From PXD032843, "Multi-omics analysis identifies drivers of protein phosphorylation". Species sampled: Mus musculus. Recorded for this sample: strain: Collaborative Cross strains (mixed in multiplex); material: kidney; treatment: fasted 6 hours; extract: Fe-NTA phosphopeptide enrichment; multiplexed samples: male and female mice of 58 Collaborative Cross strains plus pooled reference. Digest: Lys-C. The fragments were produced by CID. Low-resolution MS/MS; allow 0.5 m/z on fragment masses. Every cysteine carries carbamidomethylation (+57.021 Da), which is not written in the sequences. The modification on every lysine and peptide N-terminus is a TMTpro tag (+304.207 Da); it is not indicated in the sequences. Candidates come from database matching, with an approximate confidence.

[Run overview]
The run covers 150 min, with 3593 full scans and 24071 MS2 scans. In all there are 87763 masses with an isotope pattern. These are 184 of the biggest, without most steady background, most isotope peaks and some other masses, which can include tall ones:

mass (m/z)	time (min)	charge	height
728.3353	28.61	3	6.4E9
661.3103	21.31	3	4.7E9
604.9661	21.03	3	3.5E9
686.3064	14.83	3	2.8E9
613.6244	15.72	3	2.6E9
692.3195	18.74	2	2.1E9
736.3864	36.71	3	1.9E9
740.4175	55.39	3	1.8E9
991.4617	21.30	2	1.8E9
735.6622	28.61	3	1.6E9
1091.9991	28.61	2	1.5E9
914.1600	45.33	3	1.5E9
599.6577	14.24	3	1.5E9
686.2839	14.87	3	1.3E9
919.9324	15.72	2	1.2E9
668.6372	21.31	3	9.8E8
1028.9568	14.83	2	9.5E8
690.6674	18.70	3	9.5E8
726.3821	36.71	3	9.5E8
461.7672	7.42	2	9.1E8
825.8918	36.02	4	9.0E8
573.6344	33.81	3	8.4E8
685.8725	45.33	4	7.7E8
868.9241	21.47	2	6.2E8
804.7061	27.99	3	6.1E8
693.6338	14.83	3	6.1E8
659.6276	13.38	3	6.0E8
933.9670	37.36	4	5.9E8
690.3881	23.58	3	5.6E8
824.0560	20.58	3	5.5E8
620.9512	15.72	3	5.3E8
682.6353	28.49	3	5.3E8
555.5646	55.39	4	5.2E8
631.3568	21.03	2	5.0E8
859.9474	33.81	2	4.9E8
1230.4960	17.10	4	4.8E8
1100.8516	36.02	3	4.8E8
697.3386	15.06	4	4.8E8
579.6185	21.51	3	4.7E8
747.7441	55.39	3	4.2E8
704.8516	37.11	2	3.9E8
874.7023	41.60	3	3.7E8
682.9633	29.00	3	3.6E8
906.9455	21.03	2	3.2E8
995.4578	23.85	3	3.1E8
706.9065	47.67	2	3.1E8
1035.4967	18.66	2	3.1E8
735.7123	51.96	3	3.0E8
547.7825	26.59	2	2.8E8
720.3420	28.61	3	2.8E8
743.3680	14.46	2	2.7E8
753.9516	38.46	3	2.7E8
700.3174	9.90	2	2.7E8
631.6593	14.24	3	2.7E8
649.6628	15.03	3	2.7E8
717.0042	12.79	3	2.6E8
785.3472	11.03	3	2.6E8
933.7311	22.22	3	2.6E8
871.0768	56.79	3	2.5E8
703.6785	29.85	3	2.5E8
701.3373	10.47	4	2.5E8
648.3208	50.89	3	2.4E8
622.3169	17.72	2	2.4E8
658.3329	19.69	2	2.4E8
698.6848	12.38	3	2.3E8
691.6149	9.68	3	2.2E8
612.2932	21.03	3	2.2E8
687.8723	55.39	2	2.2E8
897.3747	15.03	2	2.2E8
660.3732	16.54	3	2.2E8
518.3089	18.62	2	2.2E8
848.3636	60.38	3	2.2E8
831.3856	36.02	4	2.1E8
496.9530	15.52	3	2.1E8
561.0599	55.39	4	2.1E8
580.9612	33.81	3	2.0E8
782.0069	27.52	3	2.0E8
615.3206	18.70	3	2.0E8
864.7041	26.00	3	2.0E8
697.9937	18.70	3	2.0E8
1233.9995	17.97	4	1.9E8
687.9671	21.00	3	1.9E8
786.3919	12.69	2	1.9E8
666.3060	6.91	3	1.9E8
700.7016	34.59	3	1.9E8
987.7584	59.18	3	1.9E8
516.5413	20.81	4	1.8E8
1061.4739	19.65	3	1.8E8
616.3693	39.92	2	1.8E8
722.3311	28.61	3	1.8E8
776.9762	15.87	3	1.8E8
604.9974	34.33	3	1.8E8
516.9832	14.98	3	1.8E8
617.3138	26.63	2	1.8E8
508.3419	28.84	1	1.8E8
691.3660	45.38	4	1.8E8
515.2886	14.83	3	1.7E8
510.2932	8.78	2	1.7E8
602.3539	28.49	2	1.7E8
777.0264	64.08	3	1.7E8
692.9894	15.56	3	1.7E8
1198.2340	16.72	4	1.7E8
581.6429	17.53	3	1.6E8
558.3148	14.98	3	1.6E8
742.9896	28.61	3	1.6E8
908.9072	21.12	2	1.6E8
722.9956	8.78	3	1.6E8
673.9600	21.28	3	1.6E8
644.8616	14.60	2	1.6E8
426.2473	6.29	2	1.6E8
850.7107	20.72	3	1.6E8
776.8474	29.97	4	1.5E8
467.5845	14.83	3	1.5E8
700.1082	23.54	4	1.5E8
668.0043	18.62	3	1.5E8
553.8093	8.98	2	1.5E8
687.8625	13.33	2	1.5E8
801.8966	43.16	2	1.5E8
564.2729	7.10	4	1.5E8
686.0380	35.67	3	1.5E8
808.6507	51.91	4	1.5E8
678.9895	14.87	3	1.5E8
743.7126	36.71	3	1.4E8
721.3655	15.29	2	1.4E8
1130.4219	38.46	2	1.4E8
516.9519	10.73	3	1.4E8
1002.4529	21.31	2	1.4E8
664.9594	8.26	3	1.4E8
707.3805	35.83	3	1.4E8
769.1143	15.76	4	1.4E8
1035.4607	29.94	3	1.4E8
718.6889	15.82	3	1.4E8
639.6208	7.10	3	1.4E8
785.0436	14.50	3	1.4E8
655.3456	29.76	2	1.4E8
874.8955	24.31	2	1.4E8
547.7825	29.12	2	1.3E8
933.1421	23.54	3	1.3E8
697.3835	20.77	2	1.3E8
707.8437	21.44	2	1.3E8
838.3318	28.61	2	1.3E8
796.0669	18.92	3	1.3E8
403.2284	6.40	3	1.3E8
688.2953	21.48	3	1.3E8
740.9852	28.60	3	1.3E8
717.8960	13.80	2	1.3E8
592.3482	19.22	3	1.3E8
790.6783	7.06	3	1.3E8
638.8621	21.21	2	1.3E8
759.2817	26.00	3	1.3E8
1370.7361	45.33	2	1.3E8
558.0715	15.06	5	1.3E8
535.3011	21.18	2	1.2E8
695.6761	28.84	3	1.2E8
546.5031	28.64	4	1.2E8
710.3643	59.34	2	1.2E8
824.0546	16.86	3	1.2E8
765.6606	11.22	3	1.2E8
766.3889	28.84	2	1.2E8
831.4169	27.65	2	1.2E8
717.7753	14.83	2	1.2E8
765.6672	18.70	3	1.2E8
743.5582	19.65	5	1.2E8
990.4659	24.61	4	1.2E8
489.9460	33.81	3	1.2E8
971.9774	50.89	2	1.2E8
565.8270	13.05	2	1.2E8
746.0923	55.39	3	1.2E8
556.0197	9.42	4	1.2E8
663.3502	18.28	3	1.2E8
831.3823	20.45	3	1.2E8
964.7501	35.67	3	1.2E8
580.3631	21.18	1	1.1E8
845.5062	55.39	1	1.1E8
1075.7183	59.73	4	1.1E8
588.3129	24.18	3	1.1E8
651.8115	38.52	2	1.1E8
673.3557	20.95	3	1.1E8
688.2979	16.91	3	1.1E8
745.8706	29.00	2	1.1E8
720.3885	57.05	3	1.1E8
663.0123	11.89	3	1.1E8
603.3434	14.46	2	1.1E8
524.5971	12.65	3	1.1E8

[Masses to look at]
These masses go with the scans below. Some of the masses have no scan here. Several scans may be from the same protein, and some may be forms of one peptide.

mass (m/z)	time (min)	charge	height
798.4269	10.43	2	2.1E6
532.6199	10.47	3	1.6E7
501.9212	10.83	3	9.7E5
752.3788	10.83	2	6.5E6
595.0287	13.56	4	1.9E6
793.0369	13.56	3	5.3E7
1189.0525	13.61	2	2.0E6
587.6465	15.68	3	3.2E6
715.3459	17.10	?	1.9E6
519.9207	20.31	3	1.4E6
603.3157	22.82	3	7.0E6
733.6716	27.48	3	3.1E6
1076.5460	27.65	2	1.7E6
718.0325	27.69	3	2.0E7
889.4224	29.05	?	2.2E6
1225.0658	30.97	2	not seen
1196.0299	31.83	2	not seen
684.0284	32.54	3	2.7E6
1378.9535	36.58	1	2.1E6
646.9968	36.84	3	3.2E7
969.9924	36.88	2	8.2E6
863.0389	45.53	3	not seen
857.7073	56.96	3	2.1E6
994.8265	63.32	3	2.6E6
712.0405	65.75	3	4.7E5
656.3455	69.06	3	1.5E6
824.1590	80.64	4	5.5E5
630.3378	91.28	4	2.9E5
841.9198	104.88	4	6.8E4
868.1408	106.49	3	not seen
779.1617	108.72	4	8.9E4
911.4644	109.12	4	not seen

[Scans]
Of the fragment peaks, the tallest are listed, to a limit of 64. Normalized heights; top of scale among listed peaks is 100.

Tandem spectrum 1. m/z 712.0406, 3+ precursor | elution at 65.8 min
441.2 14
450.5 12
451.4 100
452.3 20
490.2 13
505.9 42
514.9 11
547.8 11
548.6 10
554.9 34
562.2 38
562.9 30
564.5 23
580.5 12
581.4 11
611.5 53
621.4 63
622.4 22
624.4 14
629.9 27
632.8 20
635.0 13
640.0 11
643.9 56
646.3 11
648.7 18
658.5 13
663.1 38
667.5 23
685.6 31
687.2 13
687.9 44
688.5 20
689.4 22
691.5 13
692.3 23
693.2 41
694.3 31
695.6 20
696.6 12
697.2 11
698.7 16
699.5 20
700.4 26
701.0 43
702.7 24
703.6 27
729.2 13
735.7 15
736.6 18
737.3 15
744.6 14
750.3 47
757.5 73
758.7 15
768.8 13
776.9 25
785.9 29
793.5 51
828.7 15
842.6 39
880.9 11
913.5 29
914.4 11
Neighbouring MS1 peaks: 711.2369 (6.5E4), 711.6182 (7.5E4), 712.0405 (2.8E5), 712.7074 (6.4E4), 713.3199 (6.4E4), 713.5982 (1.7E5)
Identified fragments: y1 451.4, y2 564.5, y3 621.4, y4 750.3, y5 913.5, y9^2+ 703.6, b3 729.2, b6^2+ 554.9, b7^2+ 611.5, b8^2+ 693.2, b9^2+ 757.5, b10^2+ 785.9, b6-H3PO4^2+ 505.9, b8-H3PO4^2+ 643.9, b11-H3PO4^2+ 793.5, b11^2+ or b4 842.6, y1 M+1 452.3, y3 M+1 622.4, y5 M+1 914.4
Likeliest peptide: S(ph)QELHELYEGLK
Match probability: 0.99

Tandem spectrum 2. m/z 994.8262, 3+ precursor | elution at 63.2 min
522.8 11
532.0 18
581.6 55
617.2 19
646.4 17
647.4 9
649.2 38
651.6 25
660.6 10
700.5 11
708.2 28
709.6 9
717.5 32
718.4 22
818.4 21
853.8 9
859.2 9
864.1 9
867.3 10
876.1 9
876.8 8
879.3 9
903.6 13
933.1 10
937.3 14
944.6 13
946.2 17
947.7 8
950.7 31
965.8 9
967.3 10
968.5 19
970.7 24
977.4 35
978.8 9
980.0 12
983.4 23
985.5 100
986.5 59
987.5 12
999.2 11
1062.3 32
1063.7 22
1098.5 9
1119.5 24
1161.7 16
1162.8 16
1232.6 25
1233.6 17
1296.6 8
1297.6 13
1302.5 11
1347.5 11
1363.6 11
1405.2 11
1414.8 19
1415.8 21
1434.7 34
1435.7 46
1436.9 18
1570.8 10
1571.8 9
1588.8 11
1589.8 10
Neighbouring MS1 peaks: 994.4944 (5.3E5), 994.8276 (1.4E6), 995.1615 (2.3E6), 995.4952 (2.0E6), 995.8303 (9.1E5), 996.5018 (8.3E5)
Identified fragments: y9 985.5, y10 1098.5, y12 1296.6, y12^2+ 649.2, y16^2+ 876.1, b3 646.4, b4 717.5, b5 818.4, b7 1062.3, b8 1161.7, b9 1232.6, b23^2+ 1347.5, b24^2+ 1405.2, y9-H2O 967.3, b11-H2O 1414.8, b13-H3PO4 1588.8, b16-H3PO4^2+ 950.7, b17-H3PO4^2+ 999.2, b3 M+1 647.4, y9 M+1 986.5, b9 M+1 1233.6, b13-H3PO4 M+1 1589.8
Likeliest peptide: EVIATEDVASLSS(ph)PTLPSSSLSHDR
Match probability: 0.80
Other candidates: EVIATEDVASLS(ph)SPTLPSSSLSHDR - 0.10
The doubt is over which residue is modified.

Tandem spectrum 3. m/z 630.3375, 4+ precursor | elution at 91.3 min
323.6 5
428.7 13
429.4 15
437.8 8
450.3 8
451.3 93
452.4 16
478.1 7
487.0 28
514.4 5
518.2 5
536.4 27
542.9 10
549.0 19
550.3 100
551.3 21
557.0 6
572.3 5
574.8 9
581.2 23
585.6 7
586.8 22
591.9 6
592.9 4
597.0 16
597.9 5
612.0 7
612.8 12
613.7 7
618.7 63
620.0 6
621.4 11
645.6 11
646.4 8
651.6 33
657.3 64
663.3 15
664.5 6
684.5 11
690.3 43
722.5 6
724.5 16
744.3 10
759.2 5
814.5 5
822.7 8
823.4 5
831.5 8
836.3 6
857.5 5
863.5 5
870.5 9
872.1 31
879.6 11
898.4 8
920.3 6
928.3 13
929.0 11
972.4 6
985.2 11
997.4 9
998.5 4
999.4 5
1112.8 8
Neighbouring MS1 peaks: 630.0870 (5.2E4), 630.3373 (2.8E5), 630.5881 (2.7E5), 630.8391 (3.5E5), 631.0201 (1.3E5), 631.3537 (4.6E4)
Identified fragments: y1 451.3, y2 550.3, y3 663.3, y10^2+ 724.5, y12^2+ 831.5, b4 744.3, b5 857.5, b6 972.4, b7^2+ 536.4, b10^2+ 722.5, b12^2+ 836.3, b13^2+ 872.1, b14^2+ 928.3, b15^2+ 985.2, b3-H3PO4 518.2, b14-H3PO4^2+ or y13-NH3^2+ 879.6, y1 M+1 452.4, y2 M+1 551.3, y3 M+1 664.5
Likeliest peptide: GS(ph)SQLDVNEEVEALIVK
Match probability: 0.55
Other candidates: GSS(ph)QLDVNEEVEALIVK - 0.45
The doubt is over which residue is modified.

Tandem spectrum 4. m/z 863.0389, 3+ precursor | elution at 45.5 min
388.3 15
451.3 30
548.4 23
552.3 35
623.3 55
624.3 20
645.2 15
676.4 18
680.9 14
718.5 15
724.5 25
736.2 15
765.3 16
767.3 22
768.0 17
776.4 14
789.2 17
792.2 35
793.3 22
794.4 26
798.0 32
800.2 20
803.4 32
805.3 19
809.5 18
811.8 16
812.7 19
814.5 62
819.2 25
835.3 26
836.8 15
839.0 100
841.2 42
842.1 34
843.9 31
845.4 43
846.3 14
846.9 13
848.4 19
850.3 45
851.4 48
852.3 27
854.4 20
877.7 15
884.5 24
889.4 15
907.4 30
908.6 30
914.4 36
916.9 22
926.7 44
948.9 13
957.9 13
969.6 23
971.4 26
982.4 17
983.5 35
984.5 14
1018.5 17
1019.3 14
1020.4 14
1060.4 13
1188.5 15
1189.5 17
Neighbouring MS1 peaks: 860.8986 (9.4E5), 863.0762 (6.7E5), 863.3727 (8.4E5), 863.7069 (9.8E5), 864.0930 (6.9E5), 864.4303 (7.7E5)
Identified fragments: y3 451.3, y4 552.3, y5 623.3, y6 736.2, y7 793.3, y8 850.3, y9 907.4, y18^2+ 1020.4, b2 548.4, b6 1060.4, b7 1188.5, b10^2+ 767.3, b11^2+ 841.2, b14^2+ 926.7, b16^2+ 1018.5, y7-NH3 776.4, y18-H3PO4^2+ 971.4, b10-H3PO4^2+ 718.5, b14-H3PO4^2+ 877.7, b16-H3PO4^2+ 969.6, y5 M+1 624.3
Likeliest peptide: GWS(ph)ESEQSEEFGGGIATM(ox)ER
Match probability: 0.45
Other candidates: GWSES(ph)EQSEEFGGGIATM(ox)ER - 0.35; GWSESEQS(ph)EEFGGGIATM(ox)ER - 0.15
The doubt is over which residue is modified.

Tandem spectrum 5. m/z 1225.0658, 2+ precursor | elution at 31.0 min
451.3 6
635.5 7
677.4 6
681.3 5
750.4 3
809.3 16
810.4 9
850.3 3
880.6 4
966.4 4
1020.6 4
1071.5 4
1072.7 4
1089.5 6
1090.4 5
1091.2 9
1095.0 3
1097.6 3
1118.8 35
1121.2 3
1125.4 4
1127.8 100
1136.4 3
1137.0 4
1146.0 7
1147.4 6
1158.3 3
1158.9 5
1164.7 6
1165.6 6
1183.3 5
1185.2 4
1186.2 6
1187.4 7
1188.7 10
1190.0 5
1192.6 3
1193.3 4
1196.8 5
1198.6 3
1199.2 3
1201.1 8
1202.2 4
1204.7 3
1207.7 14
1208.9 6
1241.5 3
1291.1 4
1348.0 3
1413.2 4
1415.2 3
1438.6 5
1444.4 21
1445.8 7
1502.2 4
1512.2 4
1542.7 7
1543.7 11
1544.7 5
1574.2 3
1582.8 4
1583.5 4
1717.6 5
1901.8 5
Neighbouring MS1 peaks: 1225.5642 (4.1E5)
Identified fragments: y1 451.3, y3 635.5, y4 750.4, y6 966.4, y8 1164.7, y10 1445.8, b7 1118.8, b4-H3PO4 681.3, b5-H3PO4 809.3, b7-H3PO4 1020.6, b8-H3PO4 1187.4, b5-H3PO4 M+1 810.4
Likeliest peptide: SYGS(ph)QPNS(ph)PTSEDLAK
Match probability: 0.55
Other candidates: S(ph)YGSQPNS(ph)PTSEDLAK - 0.40
The doubt is over which residue is modified.

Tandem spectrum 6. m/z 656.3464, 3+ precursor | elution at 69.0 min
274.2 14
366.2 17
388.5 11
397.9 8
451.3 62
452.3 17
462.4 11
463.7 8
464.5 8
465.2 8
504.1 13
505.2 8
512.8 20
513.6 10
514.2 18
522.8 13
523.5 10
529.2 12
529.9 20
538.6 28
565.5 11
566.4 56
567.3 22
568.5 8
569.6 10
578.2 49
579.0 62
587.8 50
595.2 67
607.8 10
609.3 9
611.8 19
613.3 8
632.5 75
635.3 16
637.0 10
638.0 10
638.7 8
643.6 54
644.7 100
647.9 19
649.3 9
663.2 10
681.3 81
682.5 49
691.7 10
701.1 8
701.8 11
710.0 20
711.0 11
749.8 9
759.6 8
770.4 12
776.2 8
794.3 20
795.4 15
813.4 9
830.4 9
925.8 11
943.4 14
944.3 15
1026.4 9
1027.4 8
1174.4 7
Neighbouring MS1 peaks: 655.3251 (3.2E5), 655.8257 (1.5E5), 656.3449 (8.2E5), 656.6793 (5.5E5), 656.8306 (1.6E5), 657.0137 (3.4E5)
Identified fragments: y1 451.3, y2 566.4, y3 681.3, y4 794.3, y4^2+ 397.9, y6^2+ 512.8, y7^2+ 569.6, b5 830.4, b6 943.4, b7^2+ 522.8, b8^2+ 587.8, b9^2+ 643.6, b8-H2O^2+ 578.2, b9-H3PO4^2+ 595.2, b11-H3PO4^2+ 710.0, b11-H2O^2+ 749.8, y1 M+1 452.3, y2 M+1 567.3
Likeliest peptide: SLS(ph)GTLTELDDK
Match probability: 0.60
Other candidates: SLSGT(ph)LTELDDK - 0.25; S(ph)LSGTLTELDDK - 0.15
The doubt is over which residue is modified.

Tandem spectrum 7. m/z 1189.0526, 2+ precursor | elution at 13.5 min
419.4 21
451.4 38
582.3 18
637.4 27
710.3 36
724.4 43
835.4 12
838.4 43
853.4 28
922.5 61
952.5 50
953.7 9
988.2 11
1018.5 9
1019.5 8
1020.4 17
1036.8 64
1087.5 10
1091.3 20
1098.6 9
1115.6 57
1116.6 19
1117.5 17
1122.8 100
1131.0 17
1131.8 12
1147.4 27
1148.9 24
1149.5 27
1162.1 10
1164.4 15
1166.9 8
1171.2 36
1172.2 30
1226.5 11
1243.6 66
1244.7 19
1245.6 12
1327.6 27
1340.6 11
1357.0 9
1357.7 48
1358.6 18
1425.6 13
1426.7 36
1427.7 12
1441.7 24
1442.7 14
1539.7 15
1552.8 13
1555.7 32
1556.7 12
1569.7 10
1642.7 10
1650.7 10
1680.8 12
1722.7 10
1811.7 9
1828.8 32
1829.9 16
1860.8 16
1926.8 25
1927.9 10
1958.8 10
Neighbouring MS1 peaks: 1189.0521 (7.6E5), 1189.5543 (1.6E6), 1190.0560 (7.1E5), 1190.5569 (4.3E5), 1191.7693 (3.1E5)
Identified fragments: y1 451.4, y3 637.4, y4 724.4, y5 853.4, y6 1020.4, y9 1425.6, y10 1539.7, y13 1958.8, b2 582.3, b3 710.3, b4 838.4, b5 952.5, b6 1115.6, b7 1243.6, b8 1357.7, b13 1926.8, y5-H2O 835.4, y6-H3PO4 922.5, y8-H3PO4 1164.4, y9-H3PO4 1327.6, y10-H3PO4 1441.7, y11-H3PO4 1569.7, y11-NH3 1650.7, y13-H3PO4 1860.8, b6-NH3 1098.6, b7-NH3 1226.5, b8-NH3 1340.6, b9-H3PO4 1426.7, b10-H3PO4 1555.7, b11-H3PO4 1642.7, b11-H2O 1722.7, b13-H3PO4 1828.8, a6 1087.5, b5 M+1 953.7, b6 M+1 1116.6, b7 M+1 1244.7, b8 M+1 1358.6, b9-H3PO4 M+1 1427.7, y10-H3PO4 M+1 1442.7, b10-H3PO4 M+1 1556.7, b13-H3PO4 M+1 1829.9, b13 M+1 1927.9
Likeliest peptide: NYQQNYQNS(ph)ESGEK
Match probability: 0.95

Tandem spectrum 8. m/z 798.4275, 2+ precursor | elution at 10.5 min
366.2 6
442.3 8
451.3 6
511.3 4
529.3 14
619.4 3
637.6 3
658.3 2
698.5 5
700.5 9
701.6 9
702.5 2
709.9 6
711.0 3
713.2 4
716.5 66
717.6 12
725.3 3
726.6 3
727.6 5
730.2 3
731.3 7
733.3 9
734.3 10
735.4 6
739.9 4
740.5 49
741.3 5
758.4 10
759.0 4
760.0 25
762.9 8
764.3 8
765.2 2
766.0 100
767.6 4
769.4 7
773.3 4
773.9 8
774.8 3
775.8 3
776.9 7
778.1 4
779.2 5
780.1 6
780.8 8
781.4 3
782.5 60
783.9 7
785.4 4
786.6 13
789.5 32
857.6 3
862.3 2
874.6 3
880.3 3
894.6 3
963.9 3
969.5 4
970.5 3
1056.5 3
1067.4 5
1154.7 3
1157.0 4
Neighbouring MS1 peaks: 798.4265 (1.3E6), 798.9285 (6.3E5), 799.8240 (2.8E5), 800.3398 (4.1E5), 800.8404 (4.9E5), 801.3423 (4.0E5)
Identified fragments: y1 451.3, y3 619.4, y4 716.5, y7 1067.4, y8 1154.7, b2 529.3, b4 713.2, b5 880.3, y5-H3PO4 785.4, y7-H3PO4 969.5, b2-H2O 511.3, b5-H3PO4 782.5, b5-H2O 862.3, parent-H2O^2+ 789.5, y4 M+1 717.6
Likeliest peptide: HSPSS(ph)PPAK
Match probability: 0.98

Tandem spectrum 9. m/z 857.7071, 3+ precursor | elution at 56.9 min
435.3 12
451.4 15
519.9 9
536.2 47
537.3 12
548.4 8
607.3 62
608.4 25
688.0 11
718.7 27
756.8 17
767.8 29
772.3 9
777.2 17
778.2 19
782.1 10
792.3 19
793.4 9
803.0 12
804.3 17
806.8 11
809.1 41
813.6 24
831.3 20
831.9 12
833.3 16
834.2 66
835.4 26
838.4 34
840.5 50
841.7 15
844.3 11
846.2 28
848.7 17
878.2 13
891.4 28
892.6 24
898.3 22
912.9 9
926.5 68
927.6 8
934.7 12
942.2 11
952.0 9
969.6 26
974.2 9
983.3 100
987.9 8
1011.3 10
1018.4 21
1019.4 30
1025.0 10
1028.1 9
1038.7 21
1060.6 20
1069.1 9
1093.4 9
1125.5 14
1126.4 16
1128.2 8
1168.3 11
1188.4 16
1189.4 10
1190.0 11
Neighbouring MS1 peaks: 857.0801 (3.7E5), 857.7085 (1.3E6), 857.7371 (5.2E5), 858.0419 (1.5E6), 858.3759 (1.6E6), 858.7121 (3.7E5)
Identified fragments: y3 435.3, y4 536.2, y5 607.3, y7 777.2, y8 834.2, y9 891.4, y10 1038.7, y10^2+ 519.9, b2 548.4, b4 844.3, b11^2+ 840.5, b14^2+ 926.5, b15^2+ 983.3, b16^2+ 1018.4, b17^2+ 1069.1, b16-H3PO4^2+ 969.6, y4 M+1 537.3, y5 M+1 608.4, y8 M+1 835.4
Likeliest peptide: GWS(ph)ESEQSEEFGGGIATMER
Match probability: 0.75
Other candidates: GWSES(ph)EQSEEFGGGIATMER - 0.20
The doubt is over which residue is modified.

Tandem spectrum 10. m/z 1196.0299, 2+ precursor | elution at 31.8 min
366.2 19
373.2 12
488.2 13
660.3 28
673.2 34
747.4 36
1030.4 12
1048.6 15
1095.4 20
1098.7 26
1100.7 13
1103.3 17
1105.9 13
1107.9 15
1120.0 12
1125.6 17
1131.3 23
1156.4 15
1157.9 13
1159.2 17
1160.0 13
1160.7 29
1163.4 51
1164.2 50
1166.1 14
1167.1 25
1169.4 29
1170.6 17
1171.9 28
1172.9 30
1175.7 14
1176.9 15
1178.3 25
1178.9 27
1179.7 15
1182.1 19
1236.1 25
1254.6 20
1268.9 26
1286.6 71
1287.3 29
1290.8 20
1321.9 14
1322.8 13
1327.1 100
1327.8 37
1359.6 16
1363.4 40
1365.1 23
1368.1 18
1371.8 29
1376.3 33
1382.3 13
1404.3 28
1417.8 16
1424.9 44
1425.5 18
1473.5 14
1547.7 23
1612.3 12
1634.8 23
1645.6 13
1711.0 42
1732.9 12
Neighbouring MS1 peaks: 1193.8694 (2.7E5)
Identified fragments: y3 373.2, y4 488.2, y6 660.3, b4 747.4, b7 1048.6, y11-H3PO4 1131.3, b7-H2O 1030.4, b11-H3PO4 1417.8
Likeliest peptide: EVVDTLSNGS(ph)ETDGDDTPR
Match probability: 0.40
Other candidates: EVVDTLSNGSET(ph)DGDDTPR - 0.30; EVVDT(ph)LSNGSETDGDDTPR - 0.10; EVVDTLS(ph)NGSETDGDDTPR - 0.05
The doubt is over which residue is modified.

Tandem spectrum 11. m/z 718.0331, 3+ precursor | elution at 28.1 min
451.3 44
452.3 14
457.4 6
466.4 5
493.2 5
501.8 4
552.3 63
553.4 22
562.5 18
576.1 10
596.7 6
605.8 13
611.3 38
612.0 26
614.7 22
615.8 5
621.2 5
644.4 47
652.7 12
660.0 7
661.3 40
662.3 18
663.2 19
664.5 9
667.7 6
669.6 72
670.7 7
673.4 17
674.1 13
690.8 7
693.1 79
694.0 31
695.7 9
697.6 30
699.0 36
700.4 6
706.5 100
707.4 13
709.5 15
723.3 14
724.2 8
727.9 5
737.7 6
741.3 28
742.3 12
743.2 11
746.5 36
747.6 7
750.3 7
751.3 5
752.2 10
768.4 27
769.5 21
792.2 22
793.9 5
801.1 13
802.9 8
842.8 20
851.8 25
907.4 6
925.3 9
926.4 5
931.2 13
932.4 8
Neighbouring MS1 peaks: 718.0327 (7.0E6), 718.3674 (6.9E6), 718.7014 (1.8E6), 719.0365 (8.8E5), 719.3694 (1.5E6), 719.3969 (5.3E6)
Identified fragments: y1 451.3, y2 552.3, y4 768.4, y8^2+ 614.7, y10^2+ 706.5, b4 741.3, b6 925.3, b9^2+ 611.3, b10^2+ 693.1, b12^2+ 801.1, y4-H2O 750.3, b4-H2O 723.3, b6-H2O 907.4, b9-H3PO4^2+ 562.5, y1 M+1 452.3, y2 M+1 553.4, b4-H2O M+1 724.2, b4 M+1 742.3, b6 M+1 926.4
Likeliest peptide: S(ph)PTAPSPQAYSETK
Match probability: 0.55
Other candidates: SPTAPS(ph)PQAYSETK - 0.40
The doubt is over which residue is modified.

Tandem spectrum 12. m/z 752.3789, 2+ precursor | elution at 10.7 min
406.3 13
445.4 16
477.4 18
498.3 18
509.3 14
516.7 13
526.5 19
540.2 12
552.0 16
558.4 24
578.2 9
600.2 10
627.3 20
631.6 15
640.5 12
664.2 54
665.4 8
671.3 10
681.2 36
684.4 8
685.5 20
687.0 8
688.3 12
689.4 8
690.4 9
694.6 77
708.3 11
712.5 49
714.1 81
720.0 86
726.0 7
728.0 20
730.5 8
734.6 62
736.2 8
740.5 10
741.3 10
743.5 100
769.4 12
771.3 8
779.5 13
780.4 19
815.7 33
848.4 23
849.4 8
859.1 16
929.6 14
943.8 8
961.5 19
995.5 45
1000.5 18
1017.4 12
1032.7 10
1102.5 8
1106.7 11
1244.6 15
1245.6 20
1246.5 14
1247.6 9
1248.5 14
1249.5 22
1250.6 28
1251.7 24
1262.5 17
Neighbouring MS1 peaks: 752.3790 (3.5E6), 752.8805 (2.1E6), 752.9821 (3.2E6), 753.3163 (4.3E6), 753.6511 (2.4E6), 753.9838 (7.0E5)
Identified fragments: y4 445.4, y5 558.4, b1 406.3, b2 477.4, b5 779.5, y6-H3PO4 627.3, y6-NH3 708.3, y7-H3PO4 741.3, y10-H3PO4 1000.5, b6-H3PO4 848.4, b7-H3PO4 961.5, b8-H3PO4 1032.7, a8 1102.5, parent-H2O^2+ 743.5, b6-H3PO4 M+1 849.4
Likeliest peptide: TASTNS(ph)IAQAR
Match probability: 0.95

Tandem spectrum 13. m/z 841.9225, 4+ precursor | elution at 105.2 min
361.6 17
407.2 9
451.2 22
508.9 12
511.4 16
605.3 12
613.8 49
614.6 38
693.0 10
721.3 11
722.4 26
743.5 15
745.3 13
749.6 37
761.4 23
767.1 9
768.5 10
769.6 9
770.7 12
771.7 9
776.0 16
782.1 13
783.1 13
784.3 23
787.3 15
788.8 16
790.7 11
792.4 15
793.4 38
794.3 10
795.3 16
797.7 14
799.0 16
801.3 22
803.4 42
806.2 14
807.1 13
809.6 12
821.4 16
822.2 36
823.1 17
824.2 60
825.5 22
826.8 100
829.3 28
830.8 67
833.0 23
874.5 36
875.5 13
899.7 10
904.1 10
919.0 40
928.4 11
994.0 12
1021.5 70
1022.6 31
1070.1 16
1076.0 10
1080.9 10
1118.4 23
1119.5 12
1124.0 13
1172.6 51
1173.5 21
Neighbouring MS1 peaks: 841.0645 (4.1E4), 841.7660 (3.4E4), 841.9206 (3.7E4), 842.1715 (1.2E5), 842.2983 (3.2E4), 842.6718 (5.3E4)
Identified fragments: y1 451.2, y4 722.4, y4^2+ 361.6, y6^2+ 508.9, y8^2+ 613.8, y16^2+ 1080.9, y17^2+ 1124.0, y18^2+ 1172.6, b4 761.4, b5 874.5, b6 1021.5, b16^2+ 1070.1, y9-H3PO4^2+ 614.6, y12-H3PO4^2+ 787.3, b5 M+1 875.5, b6 M+1 1022.6
Likeliest peptide: VDLELFPSPDM(ox)ECADVPLLT(ph)PSSK
Match probability: 0.80

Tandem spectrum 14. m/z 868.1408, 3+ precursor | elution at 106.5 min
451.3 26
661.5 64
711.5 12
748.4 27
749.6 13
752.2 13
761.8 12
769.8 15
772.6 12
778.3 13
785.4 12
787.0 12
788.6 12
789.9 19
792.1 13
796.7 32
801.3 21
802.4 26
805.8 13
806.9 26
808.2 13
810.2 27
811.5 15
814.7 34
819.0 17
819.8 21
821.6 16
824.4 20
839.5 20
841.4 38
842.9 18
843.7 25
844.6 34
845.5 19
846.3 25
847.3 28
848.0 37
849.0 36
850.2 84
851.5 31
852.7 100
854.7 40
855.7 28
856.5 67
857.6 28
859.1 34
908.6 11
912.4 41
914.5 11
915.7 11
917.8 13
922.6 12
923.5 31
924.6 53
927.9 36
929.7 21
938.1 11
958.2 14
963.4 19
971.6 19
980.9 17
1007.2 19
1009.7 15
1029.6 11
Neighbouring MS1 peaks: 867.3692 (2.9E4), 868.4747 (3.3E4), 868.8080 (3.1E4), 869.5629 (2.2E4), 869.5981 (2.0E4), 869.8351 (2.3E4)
Identified fragments: y1 451.3, y3 661.5, b12^2+ 806.9, b14^2+ 927.9, b6-H3PO4 912.4, b13-H3PO4^2+ 814.7, b13-H2O^2+ 854.7, b15-H3PO4^2+ 922.6, y4 or y11^2+ 748.4
Likeliest peptide: AENPLT(ph)PTLSGFLESPLK
Match probability: 0.65
Other candidates: AENPLTPTLS(ph)GFLESPLK - 0.15; AENPLTPT(ph)LSGFLESPLK - 0.10
The doubt is over which residue is modified.

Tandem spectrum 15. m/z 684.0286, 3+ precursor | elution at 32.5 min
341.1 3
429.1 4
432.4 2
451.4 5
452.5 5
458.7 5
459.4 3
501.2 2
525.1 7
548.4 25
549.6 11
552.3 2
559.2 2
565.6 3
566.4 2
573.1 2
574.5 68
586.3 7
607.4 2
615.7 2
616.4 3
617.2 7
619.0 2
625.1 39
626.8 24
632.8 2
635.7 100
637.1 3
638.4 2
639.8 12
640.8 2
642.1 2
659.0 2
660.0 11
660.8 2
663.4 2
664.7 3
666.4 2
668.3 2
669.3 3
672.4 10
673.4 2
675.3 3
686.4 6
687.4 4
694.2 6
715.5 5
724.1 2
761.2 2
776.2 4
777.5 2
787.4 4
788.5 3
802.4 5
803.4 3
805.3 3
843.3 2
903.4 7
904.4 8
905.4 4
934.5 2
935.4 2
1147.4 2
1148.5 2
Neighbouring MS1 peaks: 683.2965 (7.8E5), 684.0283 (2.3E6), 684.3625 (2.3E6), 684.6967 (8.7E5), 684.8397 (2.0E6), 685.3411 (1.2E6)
Identified fragments: y1 451.4, y3 715.5, y4 802.4, y5 903.4, b7 934.5, b9^2+ 574.5, b10^2+ 625.1, y6-H3PO4 904.4, y2 or a3 548.4, y4 M+1 803.4, y6-H3PO4 M+1 905.4, b7 M+1 935.4
Likeliest peptide: SPSSLSANVTSS(ph)PK
Match probability: 0.95

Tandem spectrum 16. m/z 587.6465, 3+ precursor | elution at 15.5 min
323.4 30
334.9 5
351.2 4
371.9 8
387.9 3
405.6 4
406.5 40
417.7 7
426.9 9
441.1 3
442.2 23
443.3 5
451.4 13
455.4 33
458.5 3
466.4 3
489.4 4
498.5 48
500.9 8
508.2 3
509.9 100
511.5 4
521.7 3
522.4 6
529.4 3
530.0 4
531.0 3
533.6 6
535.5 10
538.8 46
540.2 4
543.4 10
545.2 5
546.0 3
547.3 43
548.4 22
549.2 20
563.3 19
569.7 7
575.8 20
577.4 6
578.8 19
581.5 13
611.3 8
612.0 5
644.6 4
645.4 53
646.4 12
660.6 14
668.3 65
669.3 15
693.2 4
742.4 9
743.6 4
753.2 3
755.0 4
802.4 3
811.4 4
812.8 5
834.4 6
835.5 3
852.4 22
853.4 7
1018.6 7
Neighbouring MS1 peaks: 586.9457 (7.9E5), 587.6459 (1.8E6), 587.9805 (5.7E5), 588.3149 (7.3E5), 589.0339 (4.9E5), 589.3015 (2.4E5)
Identified fragments: y1 451.4, y2 548.4, y3 645.4, y3^2+ 323.4, y5^2+ 455.4, y7^2+ 547.3, y9^2+ 660.6, b1 442.2, b3 668.3, b5 852.4, b5^2+ 426.9, y5-H3PO4^2+ 406.5, y8-H3PO4^2+ 563.3, y9-H3PO4^2+ 611.3, b5-H2O 834.4, b7-H3PO4^2+ 509.9, y7-H3PO4^2+ or y6^2+ 498.5, b1 M+1 443.3, y3 M+1 646.4, b3 M+1 669.3, b5-H2O M+1 835.5, b5 M+1 853.4
Likeliest peptide: HPEPSPS(ph)PPK
Match probability: 0.99

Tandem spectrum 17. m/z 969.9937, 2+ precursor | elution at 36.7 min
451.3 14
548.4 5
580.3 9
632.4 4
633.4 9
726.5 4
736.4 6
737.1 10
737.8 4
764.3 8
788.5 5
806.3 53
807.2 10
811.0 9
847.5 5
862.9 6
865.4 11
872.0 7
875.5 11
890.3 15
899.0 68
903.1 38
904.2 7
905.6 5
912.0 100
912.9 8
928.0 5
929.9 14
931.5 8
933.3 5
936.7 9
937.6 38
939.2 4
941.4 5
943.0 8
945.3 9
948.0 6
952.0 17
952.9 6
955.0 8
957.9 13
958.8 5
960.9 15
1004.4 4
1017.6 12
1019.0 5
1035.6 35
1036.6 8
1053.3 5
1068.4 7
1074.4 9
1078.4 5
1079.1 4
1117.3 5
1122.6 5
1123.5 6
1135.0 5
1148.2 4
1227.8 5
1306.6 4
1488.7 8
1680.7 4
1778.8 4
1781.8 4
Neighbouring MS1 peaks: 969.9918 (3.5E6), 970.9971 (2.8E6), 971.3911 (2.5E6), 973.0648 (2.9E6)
Identified fragments: y1 451.3, y2 580.3, y4 806.3, y6 1074.4, y8 1306.6, b3 633.4, b4 764.3, b5 865.4, b10 1488.7, y4-H2O 788.5, y5-H3PO4 875.5, b5-H2O 847.5, b7-H3PO4 1035.6, a4 736.4, parent-H2O^2+ 960.9, y4 M+1 807.2, b7-H3PO4 M+1 1036.6
Likeliest peptide: TLNMTTS(ph)PEEK
Match probability: 0.85
Other candidates: TLNMTT(ph)SPEEK - 0.10
The doubt is over which residue is modified.

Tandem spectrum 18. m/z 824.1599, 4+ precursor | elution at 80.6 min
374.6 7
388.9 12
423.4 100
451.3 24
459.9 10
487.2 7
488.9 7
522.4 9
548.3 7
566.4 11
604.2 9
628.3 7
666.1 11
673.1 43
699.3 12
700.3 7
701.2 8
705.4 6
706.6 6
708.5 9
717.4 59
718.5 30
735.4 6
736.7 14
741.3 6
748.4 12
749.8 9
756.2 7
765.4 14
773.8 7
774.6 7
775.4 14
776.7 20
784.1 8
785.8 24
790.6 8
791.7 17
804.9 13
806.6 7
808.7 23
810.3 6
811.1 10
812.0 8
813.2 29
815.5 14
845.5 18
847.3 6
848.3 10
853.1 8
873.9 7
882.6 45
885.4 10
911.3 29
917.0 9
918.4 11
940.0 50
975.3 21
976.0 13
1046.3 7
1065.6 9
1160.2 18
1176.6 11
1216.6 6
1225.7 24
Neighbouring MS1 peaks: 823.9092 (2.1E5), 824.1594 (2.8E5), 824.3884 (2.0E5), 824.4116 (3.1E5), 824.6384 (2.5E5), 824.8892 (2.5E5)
Identified fragments: y1 451.3, y2 566.4, y4 776.7, y4^2+ 388.9, y11^2+ 790.6, y13^2+ 882.6, y14^2+ 911.3, y16^2+ 975.3, b3 604.2, b4 717.4, b6 885.4, b10^2+ 673.1, b13^2+ 765.4, y2-H2O 548.3, y5-H3PO4 845.5, y5-H3PO4^2+ 423.4, y11-H3PO4^2+ 741.3, b4-H2O 699.3, b4 M+1 718.5
Likeliest peptide: EGLLPASDQEAGGPSDIFSSSS(ph)PLDK at M+1
Match probability: 0.65
Other candidates: EGLLPASDQEAGGPSDIFS(ph)SSSPLDK at M+1 - 0.05; EGLLPASDQEAGGPSDIFSS(ph)SSPLDK at M+1 - 0.05; EGLLPASDQEAGGPSDIFSSS(ph)SPLDK at M+1 - 0.05
The doubt is over which residue is modified.

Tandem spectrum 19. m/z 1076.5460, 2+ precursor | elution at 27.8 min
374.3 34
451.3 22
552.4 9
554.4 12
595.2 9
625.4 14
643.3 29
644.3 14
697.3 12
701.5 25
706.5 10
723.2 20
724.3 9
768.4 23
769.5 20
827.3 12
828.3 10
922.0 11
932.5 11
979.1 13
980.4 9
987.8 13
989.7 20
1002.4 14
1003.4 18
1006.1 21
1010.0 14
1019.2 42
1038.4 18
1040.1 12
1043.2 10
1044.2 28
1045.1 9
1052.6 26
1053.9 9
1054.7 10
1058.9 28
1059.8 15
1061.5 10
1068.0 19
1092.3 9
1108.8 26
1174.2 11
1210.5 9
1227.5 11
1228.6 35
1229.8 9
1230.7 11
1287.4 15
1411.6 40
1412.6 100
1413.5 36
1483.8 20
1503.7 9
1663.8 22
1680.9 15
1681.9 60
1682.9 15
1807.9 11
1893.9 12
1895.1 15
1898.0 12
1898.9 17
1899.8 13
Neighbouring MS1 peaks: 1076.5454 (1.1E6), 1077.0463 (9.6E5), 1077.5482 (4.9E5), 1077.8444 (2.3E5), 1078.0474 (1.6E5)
Identified fragments: y1 451.3, y2 552.4, y4 768.4, y6 1002.4, y8 1227.5, y10 1411.6, y10^2+ 706.5, y13 1680.9, y8-NH3 1210.5, y13-NH3 1663.8, b4-H3PO4 643.3, b4-H2O 723.2, b6-H3PO4 827.3, b8-H3PO4 1052.6, b4-H3PO4 M+1 644.3, b4-H2O M+1 724.3
Likeliest peptide: S(ph)PTAPSPQAYSETK
Match probability: 0.99

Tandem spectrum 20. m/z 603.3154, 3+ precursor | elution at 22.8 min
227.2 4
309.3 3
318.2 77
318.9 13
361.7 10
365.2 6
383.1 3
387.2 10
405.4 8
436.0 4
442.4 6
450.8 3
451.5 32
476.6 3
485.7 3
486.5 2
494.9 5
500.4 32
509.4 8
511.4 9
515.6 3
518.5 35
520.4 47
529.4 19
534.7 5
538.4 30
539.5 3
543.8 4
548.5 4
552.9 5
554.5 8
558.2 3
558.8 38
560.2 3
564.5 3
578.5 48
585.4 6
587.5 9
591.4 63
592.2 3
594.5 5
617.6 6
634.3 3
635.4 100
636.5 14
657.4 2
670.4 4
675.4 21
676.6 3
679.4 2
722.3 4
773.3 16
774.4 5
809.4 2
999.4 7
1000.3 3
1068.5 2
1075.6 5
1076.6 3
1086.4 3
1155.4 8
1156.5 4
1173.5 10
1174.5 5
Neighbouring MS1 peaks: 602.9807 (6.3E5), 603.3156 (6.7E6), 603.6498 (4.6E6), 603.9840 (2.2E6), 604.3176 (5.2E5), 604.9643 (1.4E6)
Identified fragments: y2 538.4, y3 635.4, y3^2+ 318.2, y4 722.3, y4^2+ 361.7, y5 809.4, y5^2+ 405.4, y7^2+ 518.5, b4 773.3, b6 999.4, b6^2+ 500.4, b7 1086.4, b7^2+ 543.8, b8 1173.5, b8^2+ 587.5, b10^2+ 679.4, y7-H2O^2+ 509.4, b4-H3PO4 675.4, b7-H2O 1068.5, b7-H3PO4^2+ 494.9, b7-H2O^2+ 534.7, b8-H3PO4 1075.6, b8-H2O^2+ 578.5, b6-H3PO4^2+ or y1 451.5, y2 M+1 539.5, y3 M+1 636.5, b4-H3PO4 M+1 676.6, b4 M+1 774.4, b6 M+1 1000.3, b8-H3PO4 M+1 1076.6, b8 M+1 1174.5
Likeliest peptide: TS(ph)SLPESSPSK
Match probability: 0.50
Other candidates: TSS(ph)LPESSPSK - 0.35; T(ph)SSLPESSPSK - 0.10
The doubt is over which residue is modified.

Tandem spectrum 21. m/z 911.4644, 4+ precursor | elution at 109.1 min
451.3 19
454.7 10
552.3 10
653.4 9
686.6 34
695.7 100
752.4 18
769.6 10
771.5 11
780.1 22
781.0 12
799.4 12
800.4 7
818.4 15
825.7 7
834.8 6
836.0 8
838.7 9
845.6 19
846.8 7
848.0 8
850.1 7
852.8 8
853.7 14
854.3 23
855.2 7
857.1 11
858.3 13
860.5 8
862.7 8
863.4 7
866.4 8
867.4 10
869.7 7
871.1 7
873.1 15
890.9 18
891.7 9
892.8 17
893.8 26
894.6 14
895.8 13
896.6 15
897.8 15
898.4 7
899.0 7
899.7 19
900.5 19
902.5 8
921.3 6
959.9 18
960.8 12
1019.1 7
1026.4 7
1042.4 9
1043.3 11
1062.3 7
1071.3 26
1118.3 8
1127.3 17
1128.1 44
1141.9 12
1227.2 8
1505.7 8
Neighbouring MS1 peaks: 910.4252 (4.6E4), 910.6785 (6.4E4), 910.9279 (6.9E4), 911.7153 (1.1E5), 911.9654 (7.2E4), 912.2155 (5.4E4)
Identified fragments: y1 451.3, y2 552.3, y3 653.4, y6^2+ 454.7, y11^2+ 695.7, y14^2+ 854.3, y18^2+ 1026.4, y22^2+ 1227.2, b3 686.6, b4 799.4, b10 1505.7, b16^2+ 1042.4, b17^2+ 1071.3, b15-H2O^2+ 959.9, b4 M+1 800.4
Likeliest peptide: TS(ph)LLFEDDAESGSSLFGLPPTSVPSATTK
Match probability: 0.50
Other candidates: TSLLFEDDAES(ph)GSSLFGLPPTSVPSATTK - 0.10; T(ph)SLLFEDDAESGSSLFGLPPTSVPSATTK - 0.10; TSLLFEDDAESGS(ph)SLFGLPPTSVPSATTK - 0.10
The doubt is over which residue is modified.

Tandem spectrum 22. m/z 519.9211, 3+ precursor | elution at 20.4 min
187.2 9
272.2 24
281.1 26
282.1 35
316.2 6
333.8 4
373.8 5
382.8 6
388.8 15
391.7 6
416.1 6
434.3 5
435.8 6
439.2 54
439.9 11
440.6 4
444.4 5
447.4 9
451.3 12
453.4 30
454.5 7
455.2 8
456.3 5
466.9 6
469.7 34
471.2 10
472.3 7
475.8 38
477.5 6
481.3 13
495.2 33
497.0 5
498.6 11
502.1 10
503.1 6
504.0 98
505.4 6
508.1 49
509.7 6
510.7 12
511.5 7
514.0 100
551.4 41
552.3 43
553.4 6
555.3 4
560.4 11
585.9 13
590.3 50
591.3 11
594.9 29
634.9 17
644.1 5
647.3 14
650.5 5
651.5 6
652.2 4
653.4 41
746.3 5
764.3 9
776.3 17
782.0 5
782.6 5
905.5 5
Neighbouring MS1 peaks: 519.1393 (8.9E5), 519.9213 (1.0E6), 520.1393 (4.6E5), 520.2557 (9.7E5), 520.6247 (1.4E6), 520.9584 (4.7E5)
Identified fragments: y2 272.2, y3 439.2, y4 552.3, y5 653.4, y6^2+ 391.7, b1 434.3, b3 590.3, b4 647.3, b5 776.3, b5^2+ 388.8, b6 905.5, b6^2+ 453.4, b7^2+ 504.0, b8^2+ 560.4, y5-H3PO4 555.3, y6-H2O 764.3, y7-H2O^2+ 447.4, y8-H3PO4^2+ 435.8, b8-H2O^2+ 551.4, b9-H3PO4^2+ 594.9, b9-H2O^2+ 634.9, y4 M+1 553.4, b3 M+1 591.3
Likeliest peptide: EGVGEETLS(ph)PR
Match probability: 0.95

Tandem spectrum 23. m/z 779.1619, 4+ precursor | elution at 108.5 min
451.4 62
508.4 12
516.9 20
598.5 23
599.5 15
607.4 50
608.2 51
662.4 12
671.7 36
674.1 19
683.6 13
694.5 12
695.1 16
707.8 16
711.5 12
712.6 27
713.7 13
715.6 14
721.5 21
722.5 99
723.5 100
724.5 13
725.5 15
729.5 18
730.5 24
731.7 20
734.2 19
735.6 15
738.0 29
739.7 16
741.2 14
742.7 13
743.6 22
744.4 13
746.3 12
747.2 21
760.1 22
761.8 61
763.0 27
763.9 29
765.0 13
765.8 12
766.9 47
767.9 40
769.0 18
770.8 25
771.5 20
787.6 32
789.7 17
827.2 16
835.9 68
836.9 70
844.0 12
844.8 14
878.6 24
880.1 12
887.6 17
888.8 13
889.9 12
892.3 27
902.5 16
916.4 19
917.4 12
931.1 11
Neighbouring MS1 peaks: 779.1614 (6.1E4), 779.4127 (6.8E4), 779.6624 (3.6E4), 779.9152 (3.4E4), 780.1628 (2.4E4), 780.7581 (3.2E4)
Identified fragments: y1 451.4, y2 598.5, y3 712.6, y8^2+ 607.4, y12^2+ 835.9, y13^2+ 892.3, b12^2+ 836.9, b11-H3PO4^2+ 738.0, y3 M+1 713.7
Likeliest peptide: LLDFGS(ph)LSNLQVTQPTVGM(ox)NFK
Match probability: 0.55
Other candidates: LLDFGSLS(ph)NLQVTQPTVGM(ox)NFK - 0.35
The doubt is over which residue is modified.

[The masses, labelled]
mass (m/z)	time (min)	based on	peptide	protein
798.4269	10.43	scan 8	HSPSS(ph)PPAK	Cgnl1
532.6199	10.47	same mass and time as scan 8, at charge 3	HSPSS(ph)PPAK	Cgnl1
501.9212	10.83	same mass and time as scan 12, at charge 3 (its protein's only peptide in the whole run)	TASTNS(ph)IAQAR	Gng12 (rests on one peptide)
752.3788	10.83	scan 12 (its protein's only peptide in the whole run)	TASTNS(ph)IAQAR	Gng12 (rests on one peptide)
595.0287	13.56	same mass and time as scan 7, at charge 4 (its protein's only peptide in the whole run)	NYQQNYQNS(ph)ESGEK	Ybx1 (rests on one peptide)
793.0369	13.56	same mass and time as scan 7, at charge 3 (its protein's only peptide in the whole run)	NYQQNYQNS(ph)ESGEK	Ybx1 (rests on one peptide)
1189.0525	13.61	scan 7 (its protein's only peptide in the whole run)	NYQQNYQNS(ph)ESGEK	Ybx1 (rests on one peptide)
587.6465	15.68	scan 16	HPEPSPS(ph)PPK	Usp6nl
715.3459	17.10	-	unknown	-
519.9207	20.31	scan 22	EGVGEETLS(ph)PR	Cgnl1
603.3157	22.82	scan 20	TS(ph)SLPESSPSK (site uncertain)	Lima1
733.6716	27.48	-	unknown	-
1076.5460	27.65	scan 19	S(ph)PTAPSPQAYSETK	Cgnl1
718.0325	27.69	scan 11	S(ph)PTAPSPQAYSETK (site uncertain)	Cgnl1
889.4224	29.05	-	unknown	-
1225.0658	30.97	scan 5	SYGS(ph)QPNS(ph)PTSEDLAK (site uncertain)	Cgnl1
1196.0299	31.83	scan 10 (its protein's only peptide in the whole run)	EVVDTLSNGS(ph)ETDGDDTPR (site uncertain)	Trappc12 (rests on one peptide)
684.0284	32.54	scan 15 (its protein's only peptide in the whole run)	SPSSLSANVTSS(ph)PK	Usp32 (rests on one peptide)
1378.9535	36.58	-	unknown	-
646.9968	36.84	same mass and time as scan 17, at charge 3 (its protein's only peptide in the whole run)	TLNMTTS(ph)PEEK (site uncertain)	Gmps (rests on one peptide)
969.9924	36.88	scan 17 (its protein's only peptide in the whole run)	TLNMTTS(ph)PEEK (site uncertain)	Gmps (rests on one peptide)
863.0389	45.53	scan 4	GWS(ph)ESEQSEEFGGGIATM(ox)ER (site uncertain)	Lima1
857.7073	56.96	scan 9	GWS(ph)ESEQSEEFGGGIATMER (site uncertain)	Lima1
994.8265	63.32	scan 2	EVIATEDVASLSS(ph)PTLPSSSLSHDR (site uncertain)	Lmo7
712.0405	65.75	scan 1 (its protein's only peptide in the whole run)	S(ph)QELHELYEGLK	Pdxk (rests on one peptide)
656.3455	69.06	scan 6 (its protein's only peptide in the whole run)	SLS(ph)GTLTELDDK (site uncertain)	Dst (rests on one peptide)
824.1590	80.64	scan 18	EGLLPASDQEAGGPSDIFSSSS(ph)PLDK at M+1 (site uncertain)	Washc2
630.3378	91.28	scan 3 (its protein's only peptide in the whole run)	GS(ph)SQLDVNEEVEALIVK (site uncertain)	Abcc1 (rests on one peptide)
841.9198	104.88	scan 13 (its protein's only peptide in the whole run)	VDLELFPSPDM(ox)ECADVPLLT(ph)PSSK (uncertain)	Ets1, if the peptide is right (rests on one peptide)
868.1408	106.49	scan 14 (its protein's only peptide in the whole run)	AENPLT(ph)PTLSGFLESPLK (site uncertain)	Tet3 (rests on one peptide)
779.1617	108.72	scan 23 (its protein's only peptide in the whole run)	LLDFGS(ph)LSNLQVTQPTVGM(ox)NFK (site uncertain)	Rps17 (rests on one peptide)
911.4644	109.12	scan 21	TS(ph)LLFEDDAESGSSLFGLPPTSVPSATTK (only a guess)	Washc2, if the peptide is right

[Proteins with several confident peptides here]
- Scans 4, 9 and 20: 2 peptides of LIM domain and actin-binding protein 1 (Lima1, Q9ERG0). These scans cover residues 365-375 and 613-632 of its 753 residues.
- Scans 5, 8, 11, 19 and 22: 4 peptides of Cingulin-like protein 1 (Cgnl1, Q6AW69). These scans cover residues 196-211, 244-254, 257-270 and 439-447 of its 1297 residues.